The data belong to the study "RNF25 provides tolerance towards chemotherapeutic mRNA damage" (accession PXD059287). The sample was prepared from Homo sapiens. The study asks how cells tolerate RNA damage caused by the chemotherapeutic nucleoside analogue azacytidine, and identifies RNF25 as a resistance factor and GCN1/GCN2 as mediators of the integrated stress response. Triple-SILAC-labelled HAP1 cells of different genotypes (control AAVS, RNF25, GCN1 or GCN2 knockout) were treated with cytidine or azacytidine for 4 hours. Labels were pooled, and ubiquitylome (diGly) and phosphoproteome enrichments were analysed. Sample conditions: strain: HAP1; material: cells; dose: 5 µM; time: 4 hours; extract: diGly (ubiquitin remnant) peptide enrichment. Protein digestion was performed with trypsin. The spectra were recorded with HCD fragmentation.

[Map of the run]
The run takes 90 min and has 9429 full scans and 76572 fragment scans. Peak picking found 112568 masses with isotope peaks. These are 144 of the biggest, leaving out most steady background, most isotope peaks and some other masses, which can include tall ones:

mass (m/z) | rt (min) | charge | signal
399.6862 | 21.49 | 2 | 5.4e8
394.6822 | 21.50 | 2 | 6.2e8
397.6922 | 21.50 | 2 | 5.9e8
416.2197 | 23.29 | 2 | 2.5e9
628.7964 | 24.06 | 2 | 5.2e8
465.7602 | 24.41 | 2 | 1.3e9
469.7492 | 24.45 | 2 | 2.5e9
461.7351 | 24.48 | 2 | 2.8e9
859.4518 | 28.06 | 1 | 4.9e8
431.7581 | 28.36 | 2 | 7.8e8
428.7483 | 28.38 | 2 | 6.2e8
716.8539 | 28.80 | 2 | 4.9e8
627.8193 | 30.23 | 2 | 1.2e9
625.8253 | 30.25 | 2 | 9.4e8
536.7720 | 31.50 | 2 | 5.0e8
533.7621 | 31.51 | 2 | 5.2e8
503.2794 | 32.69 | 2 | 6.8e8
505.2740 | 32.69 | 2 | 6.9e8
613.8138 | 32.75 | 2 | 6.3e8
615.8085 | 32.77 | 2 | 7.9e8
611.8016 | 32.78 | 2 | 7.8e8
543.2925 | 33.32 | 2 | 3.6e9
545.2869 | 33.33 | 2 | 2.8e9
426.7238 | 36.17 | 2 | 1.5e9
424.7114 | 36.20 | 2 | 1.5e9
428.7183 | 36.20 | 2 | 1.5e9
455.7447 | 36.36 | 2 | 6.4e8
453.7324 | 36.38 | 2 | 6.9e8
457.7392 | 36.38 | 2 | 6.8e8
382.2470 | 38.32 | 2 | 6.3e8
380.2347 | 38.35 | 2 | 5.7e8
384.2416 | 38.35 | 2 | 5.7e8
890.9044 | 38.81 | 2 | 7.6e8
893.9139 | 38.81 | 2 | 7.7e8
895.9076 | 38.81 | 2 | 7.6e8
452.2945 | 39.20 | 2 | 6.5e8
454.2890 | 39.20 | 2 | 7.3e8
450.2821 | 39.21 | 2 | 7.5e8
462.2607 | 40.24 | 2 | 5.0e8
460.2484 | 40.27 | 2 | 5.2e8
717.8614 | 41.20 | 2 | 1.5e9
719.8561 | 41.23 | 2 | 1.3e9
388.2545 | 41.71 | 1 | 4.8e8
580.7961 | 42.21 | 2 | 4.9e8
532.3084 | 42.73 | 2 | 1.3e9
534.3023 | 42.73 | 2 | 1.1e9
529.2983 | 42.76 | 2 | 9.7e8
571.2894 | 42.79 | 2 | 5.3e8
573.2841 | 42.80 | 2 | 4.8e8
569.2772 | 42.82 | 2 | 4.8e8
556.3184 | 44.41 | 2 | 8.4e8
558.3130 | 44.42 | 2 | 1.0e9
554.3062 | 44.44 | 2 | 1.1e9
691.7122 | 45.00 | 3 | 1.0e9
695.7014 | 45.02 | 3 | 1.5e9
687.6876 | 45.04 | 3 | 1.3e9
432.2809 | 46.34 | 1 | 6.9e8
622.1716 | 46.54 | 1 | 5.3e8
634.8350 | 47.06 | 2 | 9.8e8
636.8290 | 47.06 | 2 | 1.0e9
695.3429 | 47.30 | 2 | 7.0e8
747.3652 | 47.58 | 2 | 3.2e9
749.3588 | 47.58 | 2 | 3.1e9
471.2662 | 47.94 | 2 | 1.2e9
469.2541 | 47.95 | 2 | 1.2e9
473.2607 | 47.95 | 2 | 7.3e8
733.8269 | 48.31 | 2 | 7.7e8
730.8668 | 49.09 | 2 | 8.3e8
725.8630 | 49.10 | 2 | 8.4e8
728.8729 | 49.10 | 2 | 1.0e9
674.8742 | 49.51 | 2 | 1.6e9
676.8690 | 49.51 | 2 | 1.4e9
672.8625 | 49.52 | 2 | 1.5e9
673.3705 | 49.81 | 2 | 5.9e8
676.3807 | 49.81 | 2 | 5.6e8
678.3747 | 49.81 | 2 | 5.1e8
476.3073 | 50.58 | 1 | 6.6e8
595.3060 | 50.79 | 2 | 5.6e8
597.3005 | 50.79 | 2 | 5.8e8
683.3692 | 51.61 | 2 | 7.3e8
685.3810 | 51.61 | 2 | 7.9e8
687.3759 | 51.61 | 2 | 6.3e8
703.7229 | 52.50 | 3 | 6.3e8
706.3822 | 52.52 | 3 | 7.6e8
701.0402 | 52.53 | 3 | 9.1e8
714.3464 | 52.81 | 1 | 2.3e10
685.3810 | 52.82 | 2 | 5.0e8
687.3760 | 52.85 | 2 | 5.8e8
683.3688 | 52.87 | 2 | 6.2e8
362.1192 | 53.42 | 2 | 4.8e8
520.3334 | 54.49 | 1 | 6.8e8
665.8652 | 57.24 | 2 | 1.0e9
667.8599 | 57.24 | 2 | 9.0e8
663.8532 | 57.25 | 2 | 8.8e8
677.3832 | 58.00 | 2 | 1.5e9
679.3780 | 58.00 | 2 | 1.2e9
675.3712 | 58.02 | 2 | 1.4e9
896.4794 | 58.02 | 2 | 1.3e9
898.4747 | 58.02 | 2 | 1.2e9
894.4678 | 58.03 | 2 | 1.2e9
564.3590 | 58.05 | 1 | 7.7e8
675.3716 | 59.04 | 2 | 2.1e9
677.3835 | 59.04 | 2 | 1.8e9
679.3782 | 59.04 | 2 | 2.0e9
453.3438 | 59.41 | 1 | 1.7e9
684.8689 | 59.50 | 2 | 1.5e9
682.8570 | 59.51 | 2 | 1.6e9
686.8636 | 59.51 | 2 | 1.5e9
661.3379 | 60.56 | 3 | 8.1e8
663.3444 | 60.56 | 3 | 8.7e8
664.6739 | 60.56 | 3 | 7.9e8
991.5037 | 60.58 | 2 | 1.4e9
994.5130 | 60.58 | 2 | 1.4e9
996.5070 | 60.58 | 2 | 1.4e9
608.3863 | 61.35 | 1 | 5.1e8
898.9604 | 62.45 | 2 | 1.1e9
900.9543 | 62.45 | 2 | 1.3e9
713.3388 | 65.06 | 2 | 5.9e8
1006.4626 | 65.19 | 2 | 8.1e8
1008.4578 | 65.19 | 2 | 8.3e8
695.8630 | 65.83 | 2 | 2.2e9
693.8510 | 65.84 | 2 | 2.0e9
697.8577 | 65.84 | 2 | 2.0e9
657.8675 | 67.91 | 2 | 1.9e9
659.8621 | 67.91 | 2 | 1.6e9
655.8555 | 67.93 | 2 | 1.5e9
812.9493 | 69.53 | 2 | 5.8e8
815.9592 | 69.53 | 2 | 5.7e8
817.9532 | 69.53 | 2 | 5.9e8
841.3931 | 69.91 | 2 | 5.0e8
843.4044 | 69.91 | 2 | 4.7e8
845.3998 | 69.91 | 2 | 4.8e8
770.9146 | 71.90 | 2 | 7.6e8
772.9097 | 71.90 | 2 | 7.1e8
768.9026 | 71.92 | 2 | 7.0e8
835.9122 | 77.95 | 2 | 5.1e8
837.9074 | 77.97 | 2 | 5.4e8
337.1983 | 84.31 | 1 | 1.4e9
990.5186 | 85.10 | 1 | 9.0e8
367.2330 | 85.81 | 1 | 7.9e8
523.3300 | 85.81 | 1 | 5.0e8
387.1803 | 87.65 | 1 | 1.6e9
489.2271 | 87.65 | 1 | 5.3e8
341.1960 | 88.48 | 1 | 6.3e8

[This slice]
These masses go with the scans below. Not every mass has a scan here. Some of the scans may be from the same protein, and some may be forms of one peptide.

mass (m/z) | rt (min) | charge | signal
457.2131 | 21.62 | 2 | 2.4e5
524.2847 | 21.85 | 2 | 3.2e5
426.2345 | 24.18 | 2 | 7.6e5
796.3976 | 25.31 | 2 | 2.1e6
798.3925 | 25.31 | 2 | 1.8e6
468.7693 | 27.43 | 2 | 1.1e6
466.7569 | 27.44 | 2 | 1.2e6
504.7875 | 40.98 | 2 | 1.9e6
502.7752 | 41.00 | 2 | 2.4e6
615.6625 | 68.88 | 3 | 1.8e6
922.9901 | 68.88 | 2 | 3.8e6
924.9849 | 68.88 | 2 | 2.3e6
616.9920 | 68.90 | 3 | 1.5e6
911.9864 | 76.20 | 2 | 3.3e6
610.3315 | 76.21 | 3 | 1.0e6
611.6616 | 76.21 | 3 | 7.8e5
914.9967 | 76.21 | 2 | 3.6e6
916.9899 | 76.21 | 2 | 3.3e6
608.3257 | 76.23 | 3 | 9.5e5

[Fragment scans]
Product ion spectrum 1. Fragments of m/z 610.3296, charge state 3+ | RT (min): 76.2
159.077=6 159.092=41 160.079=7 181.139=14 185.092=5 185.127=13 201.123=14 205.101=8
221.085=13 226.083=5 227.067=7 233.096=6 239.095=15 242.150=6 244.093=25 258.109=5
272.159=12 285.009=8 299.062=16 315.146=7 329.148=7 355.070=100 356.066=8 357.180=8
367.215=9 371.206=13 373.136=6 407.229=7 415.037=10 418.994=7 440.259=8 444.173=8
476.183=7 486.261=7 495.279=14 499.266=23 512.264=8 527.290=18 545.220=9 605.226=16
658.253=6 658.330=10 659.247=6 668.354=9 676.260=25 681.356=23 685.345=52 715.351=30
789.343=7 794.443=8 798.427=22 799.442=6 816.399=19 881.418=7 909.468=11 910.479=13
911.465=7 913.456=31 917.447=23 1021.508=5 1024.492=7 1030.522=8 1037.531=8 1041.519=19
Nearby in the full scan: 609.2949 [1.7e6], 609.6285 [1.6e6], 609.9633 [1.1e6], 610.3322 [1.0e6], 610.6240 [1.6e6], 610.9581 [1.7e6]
Peptide call: TGIVDISILTTGMSATSR(+6)
Posterior probability: 0.99
Protein: DNA replication licensing factor MCM4 (MCM4, P33991)
Peak labels: y7 at 715.35, y9 at 917.45, y8 at 816.40, y5 at 527.29, y1 at 181.14, b3 at 272.16, y6 at 658.33, b7-H2O at 668.35, y4 at 440.26, y10 at 1030.52, b5 at 486.26, b2 at 159.08

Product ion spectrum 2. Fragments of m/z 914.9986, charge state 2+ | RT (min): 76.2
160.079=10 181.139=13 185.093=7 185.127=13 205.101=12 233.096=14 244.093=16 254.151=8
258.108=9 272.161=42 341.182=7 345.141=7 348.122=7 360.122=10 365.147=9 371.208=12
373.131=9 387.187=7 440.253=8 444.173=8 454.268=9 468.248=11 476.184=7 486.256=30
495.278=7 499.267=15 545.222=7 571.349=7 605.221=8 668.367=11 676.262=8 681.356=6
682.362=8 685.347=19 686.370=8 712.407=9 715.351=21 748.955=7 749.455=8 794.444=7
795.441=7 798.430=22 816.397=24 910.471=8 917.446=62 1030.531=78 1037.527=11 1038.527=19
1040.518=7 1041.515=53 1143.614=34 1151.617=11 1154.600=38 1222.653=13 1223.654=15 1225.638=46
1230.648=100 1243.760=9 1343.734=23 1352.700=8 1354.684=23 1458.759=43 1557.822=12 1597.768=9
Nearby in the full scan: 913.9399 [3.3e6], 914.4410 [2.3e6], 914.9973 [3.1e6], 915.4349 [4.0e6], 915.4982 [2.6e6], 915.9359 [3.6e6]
The same neutral mass as scan 1, at another charge and at about the same time. Shared peaks include scan 1's b3, b5, y1, y4, y7, y8, y9 and y10.
Peptide call: TGIVDISILTTGMSATSR(+6)
Posterior probability: 0.99
Protein: DNA replication licensing factor MCM4 (MCM4, P33991)
Peak labels: y12 at 1230.65, y10 at 1030.53, y9 at 917.45, y14 at 1458.76, b3 at 272.16, y11 at 1143.61, b5 at 486.26, y8 at 816.40, y13 at 1343.73, y7 at 715.35, y1 at 181.14, y15 at 1557.82, b5-H2O at 468.25, b7-H2O at 668.37, y4 at 440.25, b7 at 686.37, b3-H2O at 254.15

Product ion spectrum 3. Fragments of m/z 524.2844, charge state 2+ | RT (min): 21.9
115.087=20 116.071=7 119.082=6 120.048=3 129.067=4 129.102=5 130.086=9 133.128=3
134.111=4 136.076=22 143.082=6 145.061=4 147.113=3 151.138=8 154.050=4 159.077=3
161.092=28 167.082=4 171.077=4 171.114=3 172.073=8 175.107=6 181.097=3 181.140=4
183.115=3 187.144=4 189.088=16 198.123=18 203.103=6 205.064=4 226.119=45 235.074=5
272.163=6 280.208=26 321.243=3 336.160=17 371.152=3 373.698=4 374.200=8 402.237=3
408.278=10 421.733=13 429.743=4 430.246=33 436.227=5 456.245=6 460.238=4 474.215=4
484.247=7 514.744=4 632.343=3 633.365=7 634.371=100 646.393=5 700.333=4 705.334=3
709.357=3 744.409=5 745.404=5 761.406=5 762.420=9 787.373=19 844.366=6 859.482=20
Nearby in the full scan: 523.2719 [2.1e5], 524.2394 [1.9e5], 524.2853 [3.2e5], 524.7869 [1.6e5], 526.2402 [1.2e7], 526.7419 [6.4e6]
Peptide call: TSPQPESGIK(+4)
Posterior probability: 0.99
Protein: RILP-like protein 1 (RILPL1, Q5EBL4)
Peak labels: y6 at 634.37, internal-PQ at 226.12, y8^2 at 430.25, a2 at 161.09, y8 at 859.48, internal-PQ-CO at 198.12, b2 at 189.09, y8-NH3^2 at 421.73, y4 at 408.28, y1 at 151.14, y7-NH3 at 745.40, b2-H2O at 171.08, internal-SG at 145.06, y1-NH3 at 134.11, y3 at 321.24, internal-GI at 171.11, y1-H2O at 133.13

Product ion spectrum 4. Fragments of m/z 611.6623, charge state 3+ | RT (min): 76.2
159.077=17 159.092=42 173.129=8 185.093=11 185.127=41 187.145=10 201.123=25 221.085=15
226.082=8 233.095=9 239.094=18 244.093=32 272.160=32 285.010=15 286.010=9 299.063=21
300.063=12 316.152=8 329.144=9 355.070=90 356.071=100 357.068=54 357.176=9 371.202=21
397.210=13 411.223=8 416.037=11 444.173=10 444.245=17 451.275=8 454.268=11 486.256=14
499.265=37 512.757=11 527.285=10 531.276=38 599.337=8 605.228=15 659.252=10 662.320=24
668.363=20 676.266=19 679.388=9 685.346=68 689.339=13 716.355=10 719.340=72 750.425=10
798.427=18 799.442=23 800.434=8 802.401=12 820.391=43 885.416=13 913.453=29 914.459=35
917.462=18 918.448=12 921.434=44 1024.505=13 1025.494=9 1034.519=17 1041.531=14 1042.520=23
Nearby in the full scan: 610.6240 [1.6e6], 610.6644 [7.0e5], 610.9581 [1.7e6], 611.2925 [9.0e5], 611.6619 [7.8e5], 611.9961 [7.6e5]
Compared with scan 2, the neutral mass is about 3.98 Da heavier. Recurring here: that scan's b3 and b5. Moved by the same mass: scan 2's y1 to 185.13, y4 to 444.25, y7 to 719.34, y8 to 820.39, y9 to 921.43.
Peptide call: TGIVDISILTTGMSATSR(+10)
Posterior probability: 0.99
Protein: DNA replication licensing factor MCM4 (MCM4, P33991)
Peak labels: y7 at 719.34, y9 at 921.43, y8 at 820.39, y1 at 185.13, y5 at 531.28, b3 at 272.16, y6 at 662.32, b7-H2O at 668.36, y10 at 1034.52, b2 at 159.08, y4 at 444.25, b5 at 486.26, internal-DIS at 316.15, b6 at 599.34

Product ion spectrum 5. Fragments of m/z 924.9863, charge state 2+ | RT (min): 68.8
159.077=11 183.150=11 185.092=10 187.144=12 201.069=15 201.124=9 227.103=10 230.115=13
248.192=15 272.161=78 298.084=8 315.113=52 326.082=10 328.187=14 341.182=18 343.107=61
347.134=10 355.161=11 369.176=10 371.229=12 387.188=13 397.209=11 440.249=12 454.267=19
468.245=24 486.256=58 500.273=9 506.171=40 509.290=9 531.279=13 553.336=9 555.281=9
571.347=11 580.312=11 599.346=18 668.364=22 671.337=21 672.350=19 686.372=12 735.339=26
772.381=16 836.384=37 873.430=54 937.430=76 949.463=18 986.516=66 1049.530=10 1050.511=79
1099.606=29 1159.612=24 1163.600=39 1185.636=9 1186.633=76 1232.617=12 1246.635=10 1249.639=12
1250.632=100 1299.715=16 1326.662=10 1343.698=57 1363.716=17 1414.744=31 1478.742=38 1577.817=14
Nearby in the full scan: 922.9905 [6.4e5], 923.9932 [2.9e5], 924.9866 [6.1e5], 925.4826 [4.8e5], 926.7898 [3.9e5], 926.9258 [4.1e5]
Against scan 4, the neutral mass is about 15.99 Da heavier. The peaks in common include that scan's b2, b3, b5, b6 and y5. Moved by the same mass: that scan's y7 to 735.34, y8 to 836.38, y9 to 937.43, y10 to 1050.51.
Peptide call: TGIVDISILTTGM(ox)SATSR(+10)
Posterior probability: 0.99
Protein: DNA replication licensing factor MCM4 (MCM4, P33991)
Peak labels: y12 at 1250.63, y10 at 1050.51, b3 at 272.16, y9 at 937.43, y12-CH4SO at 1186.63, y10-CH4SO at 986.52, b5 at 486.26, y9-CH4SO at 873.43, y11 at 1163.60, y14 at 1478.74, y8 at 836.38, y14-CH4SO at 1414.74, y11-CH4SO at 1099.61, y7 at 735.34, b5-H2O at 468.25, b7-H2O at 668.36, y7-CH4SO at 671.34, b6 at 599.35, y13 at 1363.72, y8-CH4SO at 772.38, y13-CH4SO at 1299.72, internal-IVD at 328.19, b16 at 1577.82, y5 at 531.28, b7 at 686.37, b4 at 371.23, y12-H2O at 1232.62, b2 at 159.08, a6 at 571.35, internal-IS at 201.12

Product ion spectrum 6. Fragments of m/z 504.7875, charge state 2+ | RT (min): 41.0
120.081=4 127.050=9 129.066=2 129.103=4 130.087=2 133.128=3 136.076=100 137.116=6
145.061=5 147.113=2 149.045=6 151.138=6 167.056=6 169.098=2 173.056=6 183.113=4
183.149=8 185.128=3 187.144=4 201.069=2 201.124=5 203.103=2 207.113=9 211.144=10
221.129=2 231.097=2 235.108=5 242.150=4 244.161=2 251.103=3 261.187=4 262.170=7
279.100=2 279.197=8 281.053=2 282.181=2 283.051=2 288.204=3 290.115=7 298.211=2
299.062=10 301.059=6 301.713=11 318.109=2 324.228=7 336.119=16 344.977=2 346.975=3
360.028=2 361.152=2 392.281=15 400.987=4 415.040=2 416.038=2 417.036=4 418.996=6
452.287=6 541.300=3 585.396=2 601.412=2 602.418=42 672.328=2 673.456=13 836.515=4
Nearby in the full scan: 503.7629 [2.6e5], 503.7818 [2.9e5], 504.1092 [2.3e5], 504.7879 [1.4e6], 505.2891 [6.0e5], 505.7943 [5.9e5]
Peptide call: GDYAPILQK(+4)
Posterior probability: 0.99
Protein: Dipeptidyl peptidase 3 (DPP3, Q9NY33)
Peak labels: imm Y at 136.08, y5 at 602.42, b3 at 336.12, y3 at 392.28, y6 at 673.46, y5^2 at 301.71, internal-PI at 211.14, internal-YA-CO at 207.11, internal-PI-CO at 183.15, y2 at 279.20, internal-PIL at 324.23, y2-NH3 at 262.17, internal-PILQ at 452.29, b2 at 173.06, y1 at 151.14, internal-YA at 235.11, a2 at 145.06, internal-LQ at 242.15, y2-H2O at 261.19, y7 at 836.52, y1-H2O at 133.13, internal-DY-CO at 251.10, b3-H2O at 318.11, y5-NH3 at 585.40, internal-AP at 169.10, internal-DY at 279.10, internal-API at 282.18

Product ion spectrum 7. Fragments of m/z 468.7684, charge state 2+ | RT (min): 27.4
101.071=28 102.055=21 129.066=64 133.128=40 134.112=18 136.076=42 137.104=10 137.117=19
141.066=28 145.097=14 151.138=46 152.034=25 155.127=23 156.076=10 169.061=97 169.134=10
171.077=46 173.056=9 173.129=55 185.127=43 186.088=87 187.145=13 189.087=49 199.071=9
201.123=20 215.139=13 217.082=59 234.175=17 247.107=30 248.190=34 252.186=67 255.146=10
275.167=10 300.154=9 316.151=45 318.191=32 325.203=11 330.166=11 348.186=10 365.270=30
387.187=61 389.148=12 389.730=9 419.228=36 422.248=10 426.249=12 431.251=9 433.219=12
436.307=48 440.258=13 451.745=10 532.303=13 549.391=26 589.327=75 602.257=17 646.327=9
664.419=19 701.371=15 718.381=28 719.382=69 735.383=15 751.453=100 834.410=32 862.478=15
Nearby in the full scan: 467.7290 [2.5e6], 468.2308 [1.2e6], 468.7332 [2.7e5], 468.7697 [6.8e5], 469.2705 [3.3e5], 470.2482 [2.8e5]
Peptide call: GQSDIAITK(+4)
Posterior probability: 0.99
Protein: DNA replication licensing factor MCM4 (MCM4, P33991)
Peak labels: y7 at 751.45, b2-NH3 at 169.06, b2 at 186.09, y2 at 252.19, internal-SDIA at 387.19, y4 at 436.31, y1 at 151.14, internal-SDI at 316.15, y1-H2O at 133.13, y3 at 365.27, imm Q at 101.07, y5 at 549.39, y6 at 664.42, y1-NH3 at 134.11, y2-H2O at 234.18, y8-NH3 at 862.48, y8^2 at 440.26, internal-DIA at 300.15, y8-H2O^2 at 431.25

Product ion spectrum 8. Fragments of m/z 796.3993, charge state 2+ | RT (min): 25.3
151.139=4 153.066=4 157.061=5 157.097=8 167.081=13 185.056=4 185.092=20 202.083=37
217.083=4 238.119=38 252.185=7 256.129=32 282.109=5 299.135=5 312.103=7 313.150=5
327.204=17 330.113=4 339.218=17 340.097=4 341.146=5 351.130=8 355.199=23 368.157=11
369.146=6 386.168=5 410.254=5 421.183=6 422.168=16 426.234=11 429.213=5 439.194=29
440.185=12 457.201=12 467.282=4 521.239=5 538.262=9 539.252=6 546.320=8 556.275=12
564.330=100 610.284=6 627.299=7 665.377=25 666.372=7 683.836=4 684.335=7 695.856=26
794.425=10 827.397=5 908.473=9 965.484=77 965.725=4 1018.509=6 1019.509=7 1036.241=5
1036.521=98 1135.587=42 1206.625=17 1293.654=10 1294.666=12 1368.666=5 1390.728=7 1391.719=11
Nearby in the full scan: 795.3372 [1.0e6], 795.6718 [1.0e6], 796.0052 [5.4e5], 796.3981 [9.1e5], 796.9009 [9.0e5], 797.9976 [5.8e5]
Peptide call: SNPSAVAGNETPGASTK(+4)
Posterior probability: 0.99
Protein: Tight junction protein 2 (TJP2, Q9UDY2)
Peak labels: y6 at 564.33, y11 at 1036.52, y10 at 965.48, y12 at 1135.59, internal-PSA-H2O at 238.12, b2 at 202.08, internal-PSA at 256.13, b5-H2O at 439.19, y15^2 at 695.86, y7 at 665.38, internal-PSAV at 355.20, internal-PS at 185.09, y3 at 339.22, y13 at 1206.63, internal-PS-H2O at 167.08, b5 at 457.20, y14 13C at 1294.67, b6 at 556.28, b5-NH3 at 440.19, internal-PSAVA at 426.23, b4-H2O at 368.16, y15 13C at 1391.72, y14 at 1293.65, y8 at 794.43, y9 at 908.47, b6-H2O at 538.26, internal-PS-CO at 157.10, y6-H2O at 546.32, y15 at 1390.73, y2 at 252.19, y11-NH3 at 1019.51, b8 at 684.34, b7-NH3 at 610.28, b4-NH3 at 369.15, b6-NH3 at 539.25, y11-H2O at 1018.51, b3-NH3 at 282.11, y4 at 410.25, b4 at 386.17, internal-PGAS at 313.15, b3 at 299.14, b2-NH3 at 185.06, y5 at 467.28, y1 at 151.14

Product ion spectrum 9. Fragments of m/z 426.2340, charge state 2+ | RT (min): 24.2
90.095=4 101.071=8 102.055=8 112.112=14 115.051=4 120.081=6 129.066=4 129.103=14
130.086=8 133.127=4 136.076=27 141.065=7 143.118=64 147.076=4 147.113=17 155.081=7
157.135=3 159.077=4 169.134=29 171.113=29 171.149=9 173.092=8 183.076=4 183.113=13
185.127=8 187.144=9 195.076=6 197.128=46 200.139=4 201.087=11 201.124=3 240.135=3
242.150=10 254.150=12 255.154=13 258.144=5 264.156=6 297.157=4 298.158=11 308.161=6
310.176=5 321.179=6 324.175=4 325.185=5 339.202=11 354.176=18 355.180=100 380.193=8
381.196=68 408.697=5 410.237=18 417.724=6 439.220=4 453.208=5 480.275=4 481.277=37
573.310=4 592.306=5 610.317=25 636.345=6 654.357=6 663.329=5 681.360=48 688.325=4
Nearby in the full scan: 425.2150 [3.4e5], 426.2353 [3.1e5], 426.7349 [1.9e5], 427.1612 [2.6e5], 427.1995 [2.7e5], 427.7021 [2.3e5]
Peptide call: GLAEAAGPR(+10)
Posterior probability: 0.99
Protein: Membrane protein FAM174A (FAM174A, Q8TBP5)
Peak labels: a2 at 143.12, y7 at 681.36, y5 at 481.28, b2 at 171.11, y6 at 610.32, y4 at 410.24, y3 at 339.20, b3 at 242.15, y1 at 185.13, imm E at 102.06, prec-NH3^2 at 417.72, y6-H2O at 592.31, internal-AAGP at 297.16

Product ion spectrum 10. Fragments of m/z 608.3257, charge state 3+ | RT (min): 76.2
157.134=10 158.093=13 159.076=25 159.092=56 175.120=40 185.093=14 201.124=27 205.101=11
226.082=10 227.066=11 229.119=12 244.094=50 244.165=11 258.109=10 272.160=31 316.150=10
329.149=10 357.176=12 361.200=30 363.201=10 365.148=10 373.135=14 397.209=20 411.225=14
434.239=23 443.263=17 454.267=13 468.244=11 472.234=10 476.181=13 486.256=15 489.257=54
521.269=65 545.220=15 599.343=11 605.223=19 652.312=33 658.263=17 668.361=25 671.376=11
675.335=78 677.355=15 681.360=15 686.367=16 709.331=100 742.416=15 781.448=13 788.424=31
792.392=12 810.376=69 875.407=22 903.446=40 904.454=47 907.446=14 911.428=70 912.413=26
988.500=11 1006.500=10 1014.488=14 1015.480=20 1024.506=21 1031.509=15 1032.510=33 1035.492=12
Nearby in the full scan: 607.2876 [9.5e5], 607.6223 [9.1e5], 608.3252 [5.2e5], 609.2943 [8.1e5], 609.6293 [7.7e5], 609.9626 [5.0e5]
Relative to scan 1, this peptide measures about 6.01 Da lighter. Recurring here: that scan's b2, b3 and b5. Shifted by that mass: that scan's y4 to 434.24, y5 to 521.27, y6 to 652.31, y7 to 709.33, y8 to 810.38.
Peptide call: TGIVDISILTTGMSATSR
Posterior probability: 0.99
Protein: DNA replication licensing factor MCM4 (MCM4, P33991)
Peak labels: y7 at 709.33, y9 at 911.43, y8 at 810.38, y5 at 521.27, y1 at 175.12, y6 at 652.31, b3 at 272.16, b2 at 159.08, b7-H2O at 668.36, y4 at 434.24, y10 at 1024.51, b7 at 686.37, b5 at 486.26, y1-NH3 at 158.09, b8-H2O at 781.45, b6 at 599.34, b5-H2O at 468.24, a3 at 244.17, y3 at 363.20, internal-DIS at 316.15, y10-H2O at 1006.50
Probably mixed in: MTDQEAIQDLWQWR/3 at m/z 607.29, with y2 at 361.20, b4 at 476.18, y3 at 489.26, b5 at 605.22, y4 at 675.34, y5 at 788.42, y6 at 903.45, y7 at 1031.51

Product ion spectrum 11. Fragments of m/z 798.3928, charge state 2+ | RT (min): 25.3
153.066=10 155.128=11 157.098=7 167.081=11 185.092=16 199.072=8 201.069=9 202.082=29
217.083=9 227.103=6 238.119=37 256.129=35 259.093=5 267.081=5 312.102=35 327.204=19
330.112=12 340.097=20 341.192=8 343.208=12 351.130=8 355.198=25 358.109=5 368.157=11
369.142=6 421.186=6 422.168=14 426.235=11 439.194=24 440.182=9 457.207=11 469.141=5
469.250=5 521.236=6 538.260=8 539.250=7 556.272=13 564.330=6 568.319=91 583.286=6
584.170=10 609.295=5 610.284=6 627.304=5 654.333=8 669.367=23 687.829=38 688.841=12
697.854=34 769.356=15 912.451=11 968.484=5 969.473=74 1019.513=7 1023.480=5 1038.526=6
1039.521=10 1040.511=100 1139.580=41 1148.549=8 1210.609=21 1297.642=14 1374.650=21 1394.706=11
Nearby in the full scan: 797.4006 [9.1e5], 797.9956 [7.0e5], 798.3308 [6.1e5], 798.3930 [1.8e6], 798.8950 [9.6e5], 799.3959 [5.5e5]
Relative to scan 8, the neutral mass is about 3.99 Da heavier. Recurring here: that scan's b2, b5 and b6. Moved by the same mass: scan 8's y1 to 155.13, y3 to 343.21, y6 to 568.32, y7 to 669.37, y9 to 912.45.
Peptide call: SNPSAVAGNETPGASTK(+8)
Posterior probability: 0.99
Protein: Tight junction protein 2 (TJP2, Q9UDY2)
Peak labels: y11 at 1040.51, y6 at 568.32, y10 at 969.47, y12 at 1139.58, internal-PSA-H2O at 238.12, internal-PSA at 256.13, y15^2 at 697.85, b2 at 202.08, internal-PSAV at 355.20, b5-H2O at 439.19, y7 at 669.37, y13 at 1210.61, internal-PS at 185.09, y14 at 1297.64, b6 at 556.27, y3 at 343.21, b5 at 457.21, b4-H2O at 368.16, y1 at 155.13, y15 at 1394.71, internal-PSAVA at 426.24, y9 at 912.45, internal-PS-H2O at 167.08, b5-NH3 at 440.18, b6-H2O at 538.26, b6-NH3 at 539.25, internal-PS-CO at 157.10, b4-NH3 at 369.14, b7-NH3 at 610.28, y11-NH3 at 1023.48, b7-H2O at 609.30, b7 at 627.30

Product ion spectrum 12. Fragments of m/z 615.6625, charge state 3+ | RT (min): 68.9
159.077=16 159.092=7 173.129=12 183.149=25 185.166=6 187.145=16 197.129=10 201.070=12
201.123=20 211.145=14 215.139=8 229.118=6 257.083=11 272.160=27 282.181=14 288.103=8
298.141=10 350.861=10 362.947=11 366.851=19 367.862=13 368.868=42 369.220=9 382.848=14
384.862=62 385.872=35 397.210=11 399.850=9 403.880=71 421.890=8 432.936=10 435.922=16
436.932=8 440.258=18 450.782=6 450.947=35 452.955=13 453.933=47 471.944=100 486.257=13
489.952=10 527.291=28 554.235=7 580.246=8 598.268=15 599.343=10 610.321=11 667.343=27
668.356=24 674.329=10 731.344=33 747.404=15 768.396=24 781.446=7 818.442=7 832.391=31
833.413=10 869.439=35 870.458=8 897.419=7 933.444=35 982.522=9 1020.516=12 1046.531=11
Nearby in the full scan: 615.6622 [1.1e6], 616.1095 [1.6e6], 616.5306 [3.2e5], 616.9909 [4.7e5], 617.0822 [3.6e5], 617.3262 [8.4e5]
Compared with scan 2, the neutral mass is about 15.98 Da heavier. The peaks in common include that scan's b3, b5 and y4. Moved by the same mass: that scan's y7 to 731.34, y8 to 832.39, y9 to 933.44, y10 to 1046.53.
Peptide call: TGIVDISILTTGM(ox)SATSR(+6)
Posterior probability: 0.99
Protein: DNA replication licensing factor MCM4 (MCM4, P33991)
Peak labels: y9 at 933.44, y7 at 731.34, y8 at 832.39, y5 at 527.29, b3 at 272.16, y8-CH4SO at 768.40, b7-H2O at 668.36, y4 at 440.26, b2 at 159.08, b5 at 486.26, y10 at 1046.53, b6 at 599.34, y6 at 674.33, y3 at 369.22, b8-H2O at 781.45

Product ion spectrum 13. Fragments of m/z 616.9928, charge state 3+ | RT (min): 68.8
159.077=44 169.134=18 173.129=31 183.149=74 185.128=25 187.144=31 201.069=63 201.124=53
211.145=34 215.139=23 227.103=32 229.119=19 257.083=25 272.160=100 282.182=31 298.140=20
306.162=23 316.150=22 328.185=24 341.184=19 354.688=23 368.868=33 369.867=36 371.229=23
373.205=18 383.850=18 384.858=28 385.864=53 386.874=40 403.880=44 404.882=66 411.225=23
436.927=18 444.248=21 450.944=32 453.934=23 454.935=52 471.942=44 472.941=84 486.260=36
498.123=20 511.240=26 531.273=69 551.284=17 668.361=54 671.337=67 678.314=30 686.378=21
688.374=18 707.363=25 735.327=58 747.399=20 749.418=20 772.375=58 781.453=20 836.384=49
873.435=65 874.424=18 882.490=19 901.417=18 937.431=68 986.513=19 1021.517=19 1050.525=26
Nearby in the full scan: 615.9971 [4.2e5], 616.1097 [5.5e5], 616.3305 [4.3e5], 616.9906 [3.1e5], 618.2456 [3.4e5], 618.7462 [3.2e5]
Same neutral mass as scan 5, in a different charge state and at about the same time. The peaks in common include scan 5's b4, b5, b7, y5, y7, y8, y9 and y10.
Peptide call: TGIVDISILTTGM(ox)SATSR(+10)
Posterior probability: 0.99
Protein: DNA replication licensing factor MCM4 (MCM4, P33991)
Peak labels: b3 at 272.16, y5 at 531.27, y9 at 937.43, y7-CH4SO at 671.34, y9-CH4SO at 873.44, y7 at 735.33, b7-H2O at 668.36, y8 at 836.38, b2 at 159.08, b5 at 486.26, y6 at 678.31, y10 at 1050.53, y1 at 185.13, internal-IVD at 328.19, b4 at 371.23, internal-DIS at 316.15, y4 at 444.25, b7 at 686.38, internal-DIS-H2O at 298.14, b8-H2O at 781.45, y10-CH4SO at 986.51, y3 at 373.21

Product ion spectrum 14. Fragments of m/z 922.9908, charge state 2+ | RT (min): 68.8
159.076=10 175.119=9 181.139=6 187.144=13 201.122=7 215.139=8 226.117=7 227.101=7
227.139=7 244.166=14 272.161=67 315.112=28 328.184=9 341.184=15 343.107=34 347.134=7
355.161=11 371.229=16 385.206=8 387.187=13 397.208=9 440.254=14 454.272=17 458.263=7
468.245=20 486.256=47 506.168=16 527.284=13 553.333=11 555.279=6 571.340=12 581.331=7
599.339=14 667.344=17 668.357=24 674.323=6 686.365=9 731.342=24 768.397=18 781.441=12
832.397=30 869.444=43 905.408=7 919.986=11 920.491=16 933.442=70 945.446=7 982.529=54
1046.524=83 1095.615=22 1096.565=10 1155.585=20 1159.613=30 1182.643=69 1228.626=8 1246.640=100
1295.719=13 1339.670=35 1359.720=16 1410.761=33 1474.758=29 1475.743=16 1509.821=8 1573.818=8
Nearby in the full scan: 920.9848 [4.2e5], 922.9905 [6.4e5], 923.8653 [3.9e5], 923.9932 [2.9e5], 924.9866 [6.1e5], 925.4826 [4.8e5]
The same neutral mass as scan 12, in a different charge state and at about the same time. Shared peaks include scan 12's b6, y4, y5, y6, y7, y8, y9 and y10.
Peptide call: TGIVDISILTTGM(ox)SATSR(+6)
Posterior probability: 0.99
Protein: DNA replication licensing factor MCM4 (MCM4, P33991)
Peak labels: y12 at 1246.64, y10 at 1046.52, y9 at 933.44, y12-CH4SO at 1182.64, b3 at 272.16, y10-CH4SO at 982.53, b5 at 486.26, y9-CH4SO at 869.44, y14-CH4SO at 1410.76, y8 at 832.40, y11 at 1159.61, y14 at 1474.76, y7 at 731.34, b7-H2O at 668.36, y11-CH4SO at 1095.62, b5-H2O at 468.25, y8-CH4SO at 768.40, y7-CH4SO at 667.34, b4 at 371.23, y13 at 1359.72, b6 at 599.34, y4 at 440.25, a3 at 244.17, internal-LT-CO at 187.14, y13-CH4SO at 1295.72, y5 at 527.28, b8-H2O at 781.44, b2 at 159.08, b7 at 686.37, internal-IVD at 328.18, internal-GIVD at 385.21, y12-H2O at 1228.63, y15-CH4SO at 1509.82, y15 at 1573.82, internal-LT at 215.14, internal-IS at 201.12, b6-H2O at 581.33, a5 at 458.26, y6 at 674.32, y1 at 181.14

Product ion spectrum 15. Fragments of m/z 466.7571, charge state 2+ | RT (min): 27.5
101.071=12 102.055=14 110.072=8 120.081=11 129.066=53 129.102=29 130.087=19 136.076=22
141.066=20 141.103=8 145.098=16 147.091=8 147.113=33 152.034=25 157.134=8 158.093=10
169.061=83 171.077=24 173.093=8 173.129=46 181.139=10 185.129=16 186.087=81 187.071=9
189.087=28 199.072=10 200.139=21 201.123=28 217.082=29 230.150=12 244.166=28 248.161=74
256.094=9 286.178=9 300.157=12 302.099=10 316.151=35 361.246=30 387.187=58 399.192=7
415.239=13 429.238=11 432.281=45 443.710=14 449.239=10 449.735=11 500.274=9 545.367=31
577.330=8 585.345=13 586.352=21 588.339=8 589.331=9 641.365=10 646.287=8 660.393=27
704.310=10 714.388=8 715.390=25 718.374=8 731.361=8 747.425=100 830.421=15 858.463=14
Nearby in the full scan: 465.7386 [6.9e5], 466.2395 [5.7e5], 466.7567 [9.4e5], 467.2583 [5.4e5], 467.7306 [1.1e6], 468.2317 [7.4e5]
Compared with scan 7, the neutral mass is about 4.02 Da lighter. Shared peaks include that scan's b2. Shifted by that mass: scan 7's y1 to 147.11, y2 to 248.16, y3 to 361.25, y4 to 432.28, y5 to 545.37.
Peptide call: GQSDIAITK
Posterior probability: 0.99
Protein: DNA replication licensing factor MCM4 (MCM4, P33991)
Peak labels: y7 at 747.43, b2-NH3 at 169.06, b2 at 186.09, y2 at 248.16, internal-SDIA at 387.19, y4 at 432.28, internal-SDI at 316.15, y1 at 147.11, y5 at 545.37, y3 at 361.25, y1-H2O at 129.10, y6 at 660.39, y1-NH3 at 130.09, internal-IA at 185.13, y8-NH3 at 858.46, y2-H2O at 230.15, imm Q at 101.07, internal-DIA at 300.16, y8-H2O^2 at 429.24, a2 at 158.09, internal-AIT at 286.18, b3-NH3 at 256.09, internal-IA-CO at 157.13

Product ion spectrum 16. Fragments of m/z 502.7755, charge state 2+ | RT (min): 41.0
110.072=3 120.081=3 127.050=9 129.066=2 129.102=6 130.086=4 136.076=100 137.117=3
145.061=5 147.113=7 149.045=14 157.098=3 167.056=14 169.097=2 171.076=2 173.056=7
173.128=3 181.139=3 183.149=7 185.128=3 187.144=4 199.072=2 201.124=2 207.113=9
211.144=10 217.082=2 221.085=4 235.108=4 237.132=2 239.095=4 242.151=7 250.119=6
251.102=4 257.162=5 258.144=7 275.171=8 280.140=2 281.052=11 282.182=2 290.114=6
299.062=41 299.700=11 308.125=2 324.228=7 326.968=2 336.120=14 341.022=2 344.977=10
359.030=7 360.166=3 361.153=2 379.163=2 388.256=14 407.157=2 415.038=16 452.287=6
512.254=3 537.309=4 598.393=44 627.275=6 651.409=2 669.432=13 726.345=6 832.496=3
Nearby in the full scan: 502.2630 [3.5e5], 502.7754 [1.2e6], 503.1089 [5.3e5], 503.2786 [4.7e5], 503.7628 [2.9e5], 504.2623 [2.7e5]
Compared with scan 6, the neutral mass is about 4.02 Da lighter. The peaks in common include scan 6's b2 and b3. Shifted by that mass, divided by the ion's charge: that scan's y1 to 147.11, y2 to 275.17, y3 to 388.26, y5 to 598.39, y5^2 to 299.70.
Peptide call: GDYAPILQK
Posterior probability: 0.99
Protein: Dipeptidyl peptidase 3 (DPP3, Q9NY33)
Peak labels: imm Y at 136.08, y5 at 598.39, b3 at 336.12, y3 at 388.26, y6 at 669.43, y5^2 at 299.70, internal-PI at 211.14, internal-YA-CO at 207.11, y2 at 275.17, internal-PI-CO at 183.15, y2-NH3 at 258.14, y1 at 147.11, b2 at 173.06, internal-LQ at 242.15, internal-PIL at 324.23, y1-H2O at 129.10, internal-PILQ at 452.29, y2-H2O at 257.16, a2 at 145.06, internal-YA at 235.11, y1-NH3 at 130.09, y7 at 832.50, internal-API at 282.18, a3 at 308.13, a4 at 379.16, b4 at 407.16, internal-AP at 169.10

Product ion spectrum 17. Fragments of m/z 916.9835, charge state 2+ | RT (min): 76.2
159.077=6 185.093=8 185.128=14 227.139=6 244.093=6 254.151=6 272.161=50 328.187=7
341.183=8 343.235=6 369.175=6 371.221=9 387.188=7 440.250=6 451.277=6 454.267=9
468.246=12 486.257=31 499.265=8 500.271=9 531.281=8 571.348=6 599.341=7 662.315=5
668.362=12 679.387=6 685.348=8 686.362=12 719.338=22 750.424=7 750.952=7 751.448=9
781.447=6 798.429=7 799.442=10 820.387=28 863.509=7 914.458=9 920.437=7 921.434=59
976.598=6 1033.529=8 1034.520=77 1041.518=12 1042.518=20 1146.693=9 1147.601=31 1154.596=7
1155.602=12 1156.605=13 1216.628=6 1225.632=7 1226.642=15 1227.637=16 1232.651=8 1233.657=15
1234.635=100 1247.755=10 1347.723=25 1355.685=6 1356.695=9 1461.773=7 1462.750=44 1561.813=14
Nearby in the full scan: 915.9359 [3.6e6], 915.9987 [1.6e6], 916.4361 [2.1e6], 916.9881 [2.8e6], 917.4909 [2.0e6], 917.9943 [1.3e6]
Same neutral mass as scan 4, in a different charge state and at about the same time. Shared peaks include scan 4's b6, y1, y5, y6, y7, y8, y9 and y10.
Peptide call: TGIVDISILTTGMSATSR(+10)
Posterior probability: 0.99
Protein: DNA replication licensing factor MCM4 (MCM4, P33991)
Peak labels: y12 at 1234.64, y10 at 1034.52, y9 at 921.43, b3 at 272.16, y14 at 1462.75, y11 at 1147.60, b5 at 486.26, y8 at 820.39, y13 at 1347.72, y7 at 719.34, b16 at 1561.81, y1 at 185.13, b7-H2O at 668.36, b5-H2O at 468.25, y5 at 531.28, internal-IVD at 328.19, b6 at 599.34, b2 at 159.08, y12-H2O at 1216.63, a6 at 571.35, b8-H2O at 781.45, b3-H2O at 254.15, y6 at 662.32

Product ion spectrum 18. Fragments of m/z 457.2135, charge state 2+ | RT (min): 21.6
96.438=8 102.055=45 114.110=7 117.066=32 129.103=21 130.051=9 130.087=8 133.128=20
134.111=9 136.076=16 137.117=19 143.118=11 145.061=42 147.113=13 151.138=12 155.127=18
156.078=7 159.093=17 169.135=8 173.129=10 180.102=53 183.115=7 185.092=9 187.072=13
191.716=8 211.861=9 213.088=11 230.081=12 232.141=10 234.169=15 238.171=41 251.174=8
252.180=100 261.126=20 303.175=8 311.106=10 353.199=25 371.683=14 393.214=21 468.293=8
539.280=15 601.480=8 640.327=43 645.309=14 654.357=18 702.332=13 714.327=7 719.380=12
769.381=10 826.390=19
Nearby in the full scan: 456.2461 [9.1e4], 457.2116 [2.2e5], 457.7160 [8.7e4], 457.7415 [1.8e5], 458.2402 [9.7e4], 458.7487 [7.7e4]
Peptide call: SGETWDSK(+4)
Posterior probability: 0.99
Protein: Dipeptidyl peptidase 3 (DPP3, Q9NY33)
Peak labels: imm E at 102.06, y5 at 640.33, b2 at 145.06, y2 at 238.17, a2 at 117.07, y3 at 353.20, y1-H2O at 133.13, y7 at 826.39, imm W at 159.09, y4 at 539.28, y1 at 151.14, y1-NH3 at 134.11

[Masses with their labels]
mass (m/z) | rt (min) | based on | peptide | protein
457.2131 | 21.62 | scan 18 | SGETWDSK(+4) | DPP3
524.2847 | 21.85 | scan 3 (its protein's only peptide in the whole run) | TSPQPESGIK(+4) | RILPL1 (rests on one peptide)
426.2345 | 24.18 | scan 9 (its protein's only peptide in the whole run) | GLAEAAGPR(+10) | FAM174A (rests on one peptide)
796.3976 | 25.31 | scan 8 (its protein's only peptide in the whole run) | SNPSAVAGNETPGASTK(+4) | TJP2 (rests on one peptide)
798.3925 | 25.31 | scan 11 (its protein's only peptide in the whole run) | SNPSAVAGNETPGASTK(+8) | TJP2 (rests on one peptide)
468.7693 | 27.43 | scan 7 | GQSDIAITK(+4) | MCM4
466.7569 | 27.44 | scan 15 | GQSDIAITK | MCM4
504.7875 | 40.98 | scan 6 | GDYAPILQK(+4) | DPP3
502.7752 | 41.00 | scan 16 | GDYAPILQK | DPP3
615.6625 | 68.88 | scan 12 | TGIVDISILTTGM(ox)SATSR(+6) | MCM4
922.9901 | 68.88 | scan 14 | TGIVDISILTTGM(ox)SATSR(+6) | MCM4
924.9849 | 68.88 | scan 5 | TGIVDISILTTGM(ox)SATSR(+10) | MCM4
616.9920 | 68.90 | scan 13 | TGIVDISILTTGM(ox)SATSR(+10) | MCM4
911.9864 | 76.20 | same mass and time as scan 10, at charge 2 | TGIVDISILTTGMSATSR | MCM4
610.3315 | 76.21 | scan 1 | TGIVDISILTTGMSATSR(+6) | MCM4
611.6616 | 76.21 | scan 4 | TGIVDISILTTGMSATSR(+10) | MCM4
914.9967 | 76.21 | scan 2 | TGIVDISILTTGMSATSR(+6) | MCM4
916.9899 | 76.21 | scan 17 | TGIVDISILTTGMSATSR(+10) | MCM4
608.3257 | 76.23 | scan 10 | TGIVDISILTTGMSATSR | MCM4

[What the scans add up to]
- Scans 1, 2, 4, 5, 7, 10, 12, 13, 14, 15 and 17: 2 peptides of DNA replication licensing factor MCM4 (MCM4, P33991). These scans cover residues 778-795 and 829-837 of its 863 residues.
- Scans 6, 16 and 18: 2 peptides of Dipeptidyl peptidase 3 (DPP3, Q9NY33). These scans cover residues 249-257 and 491-498 of its 737 residues.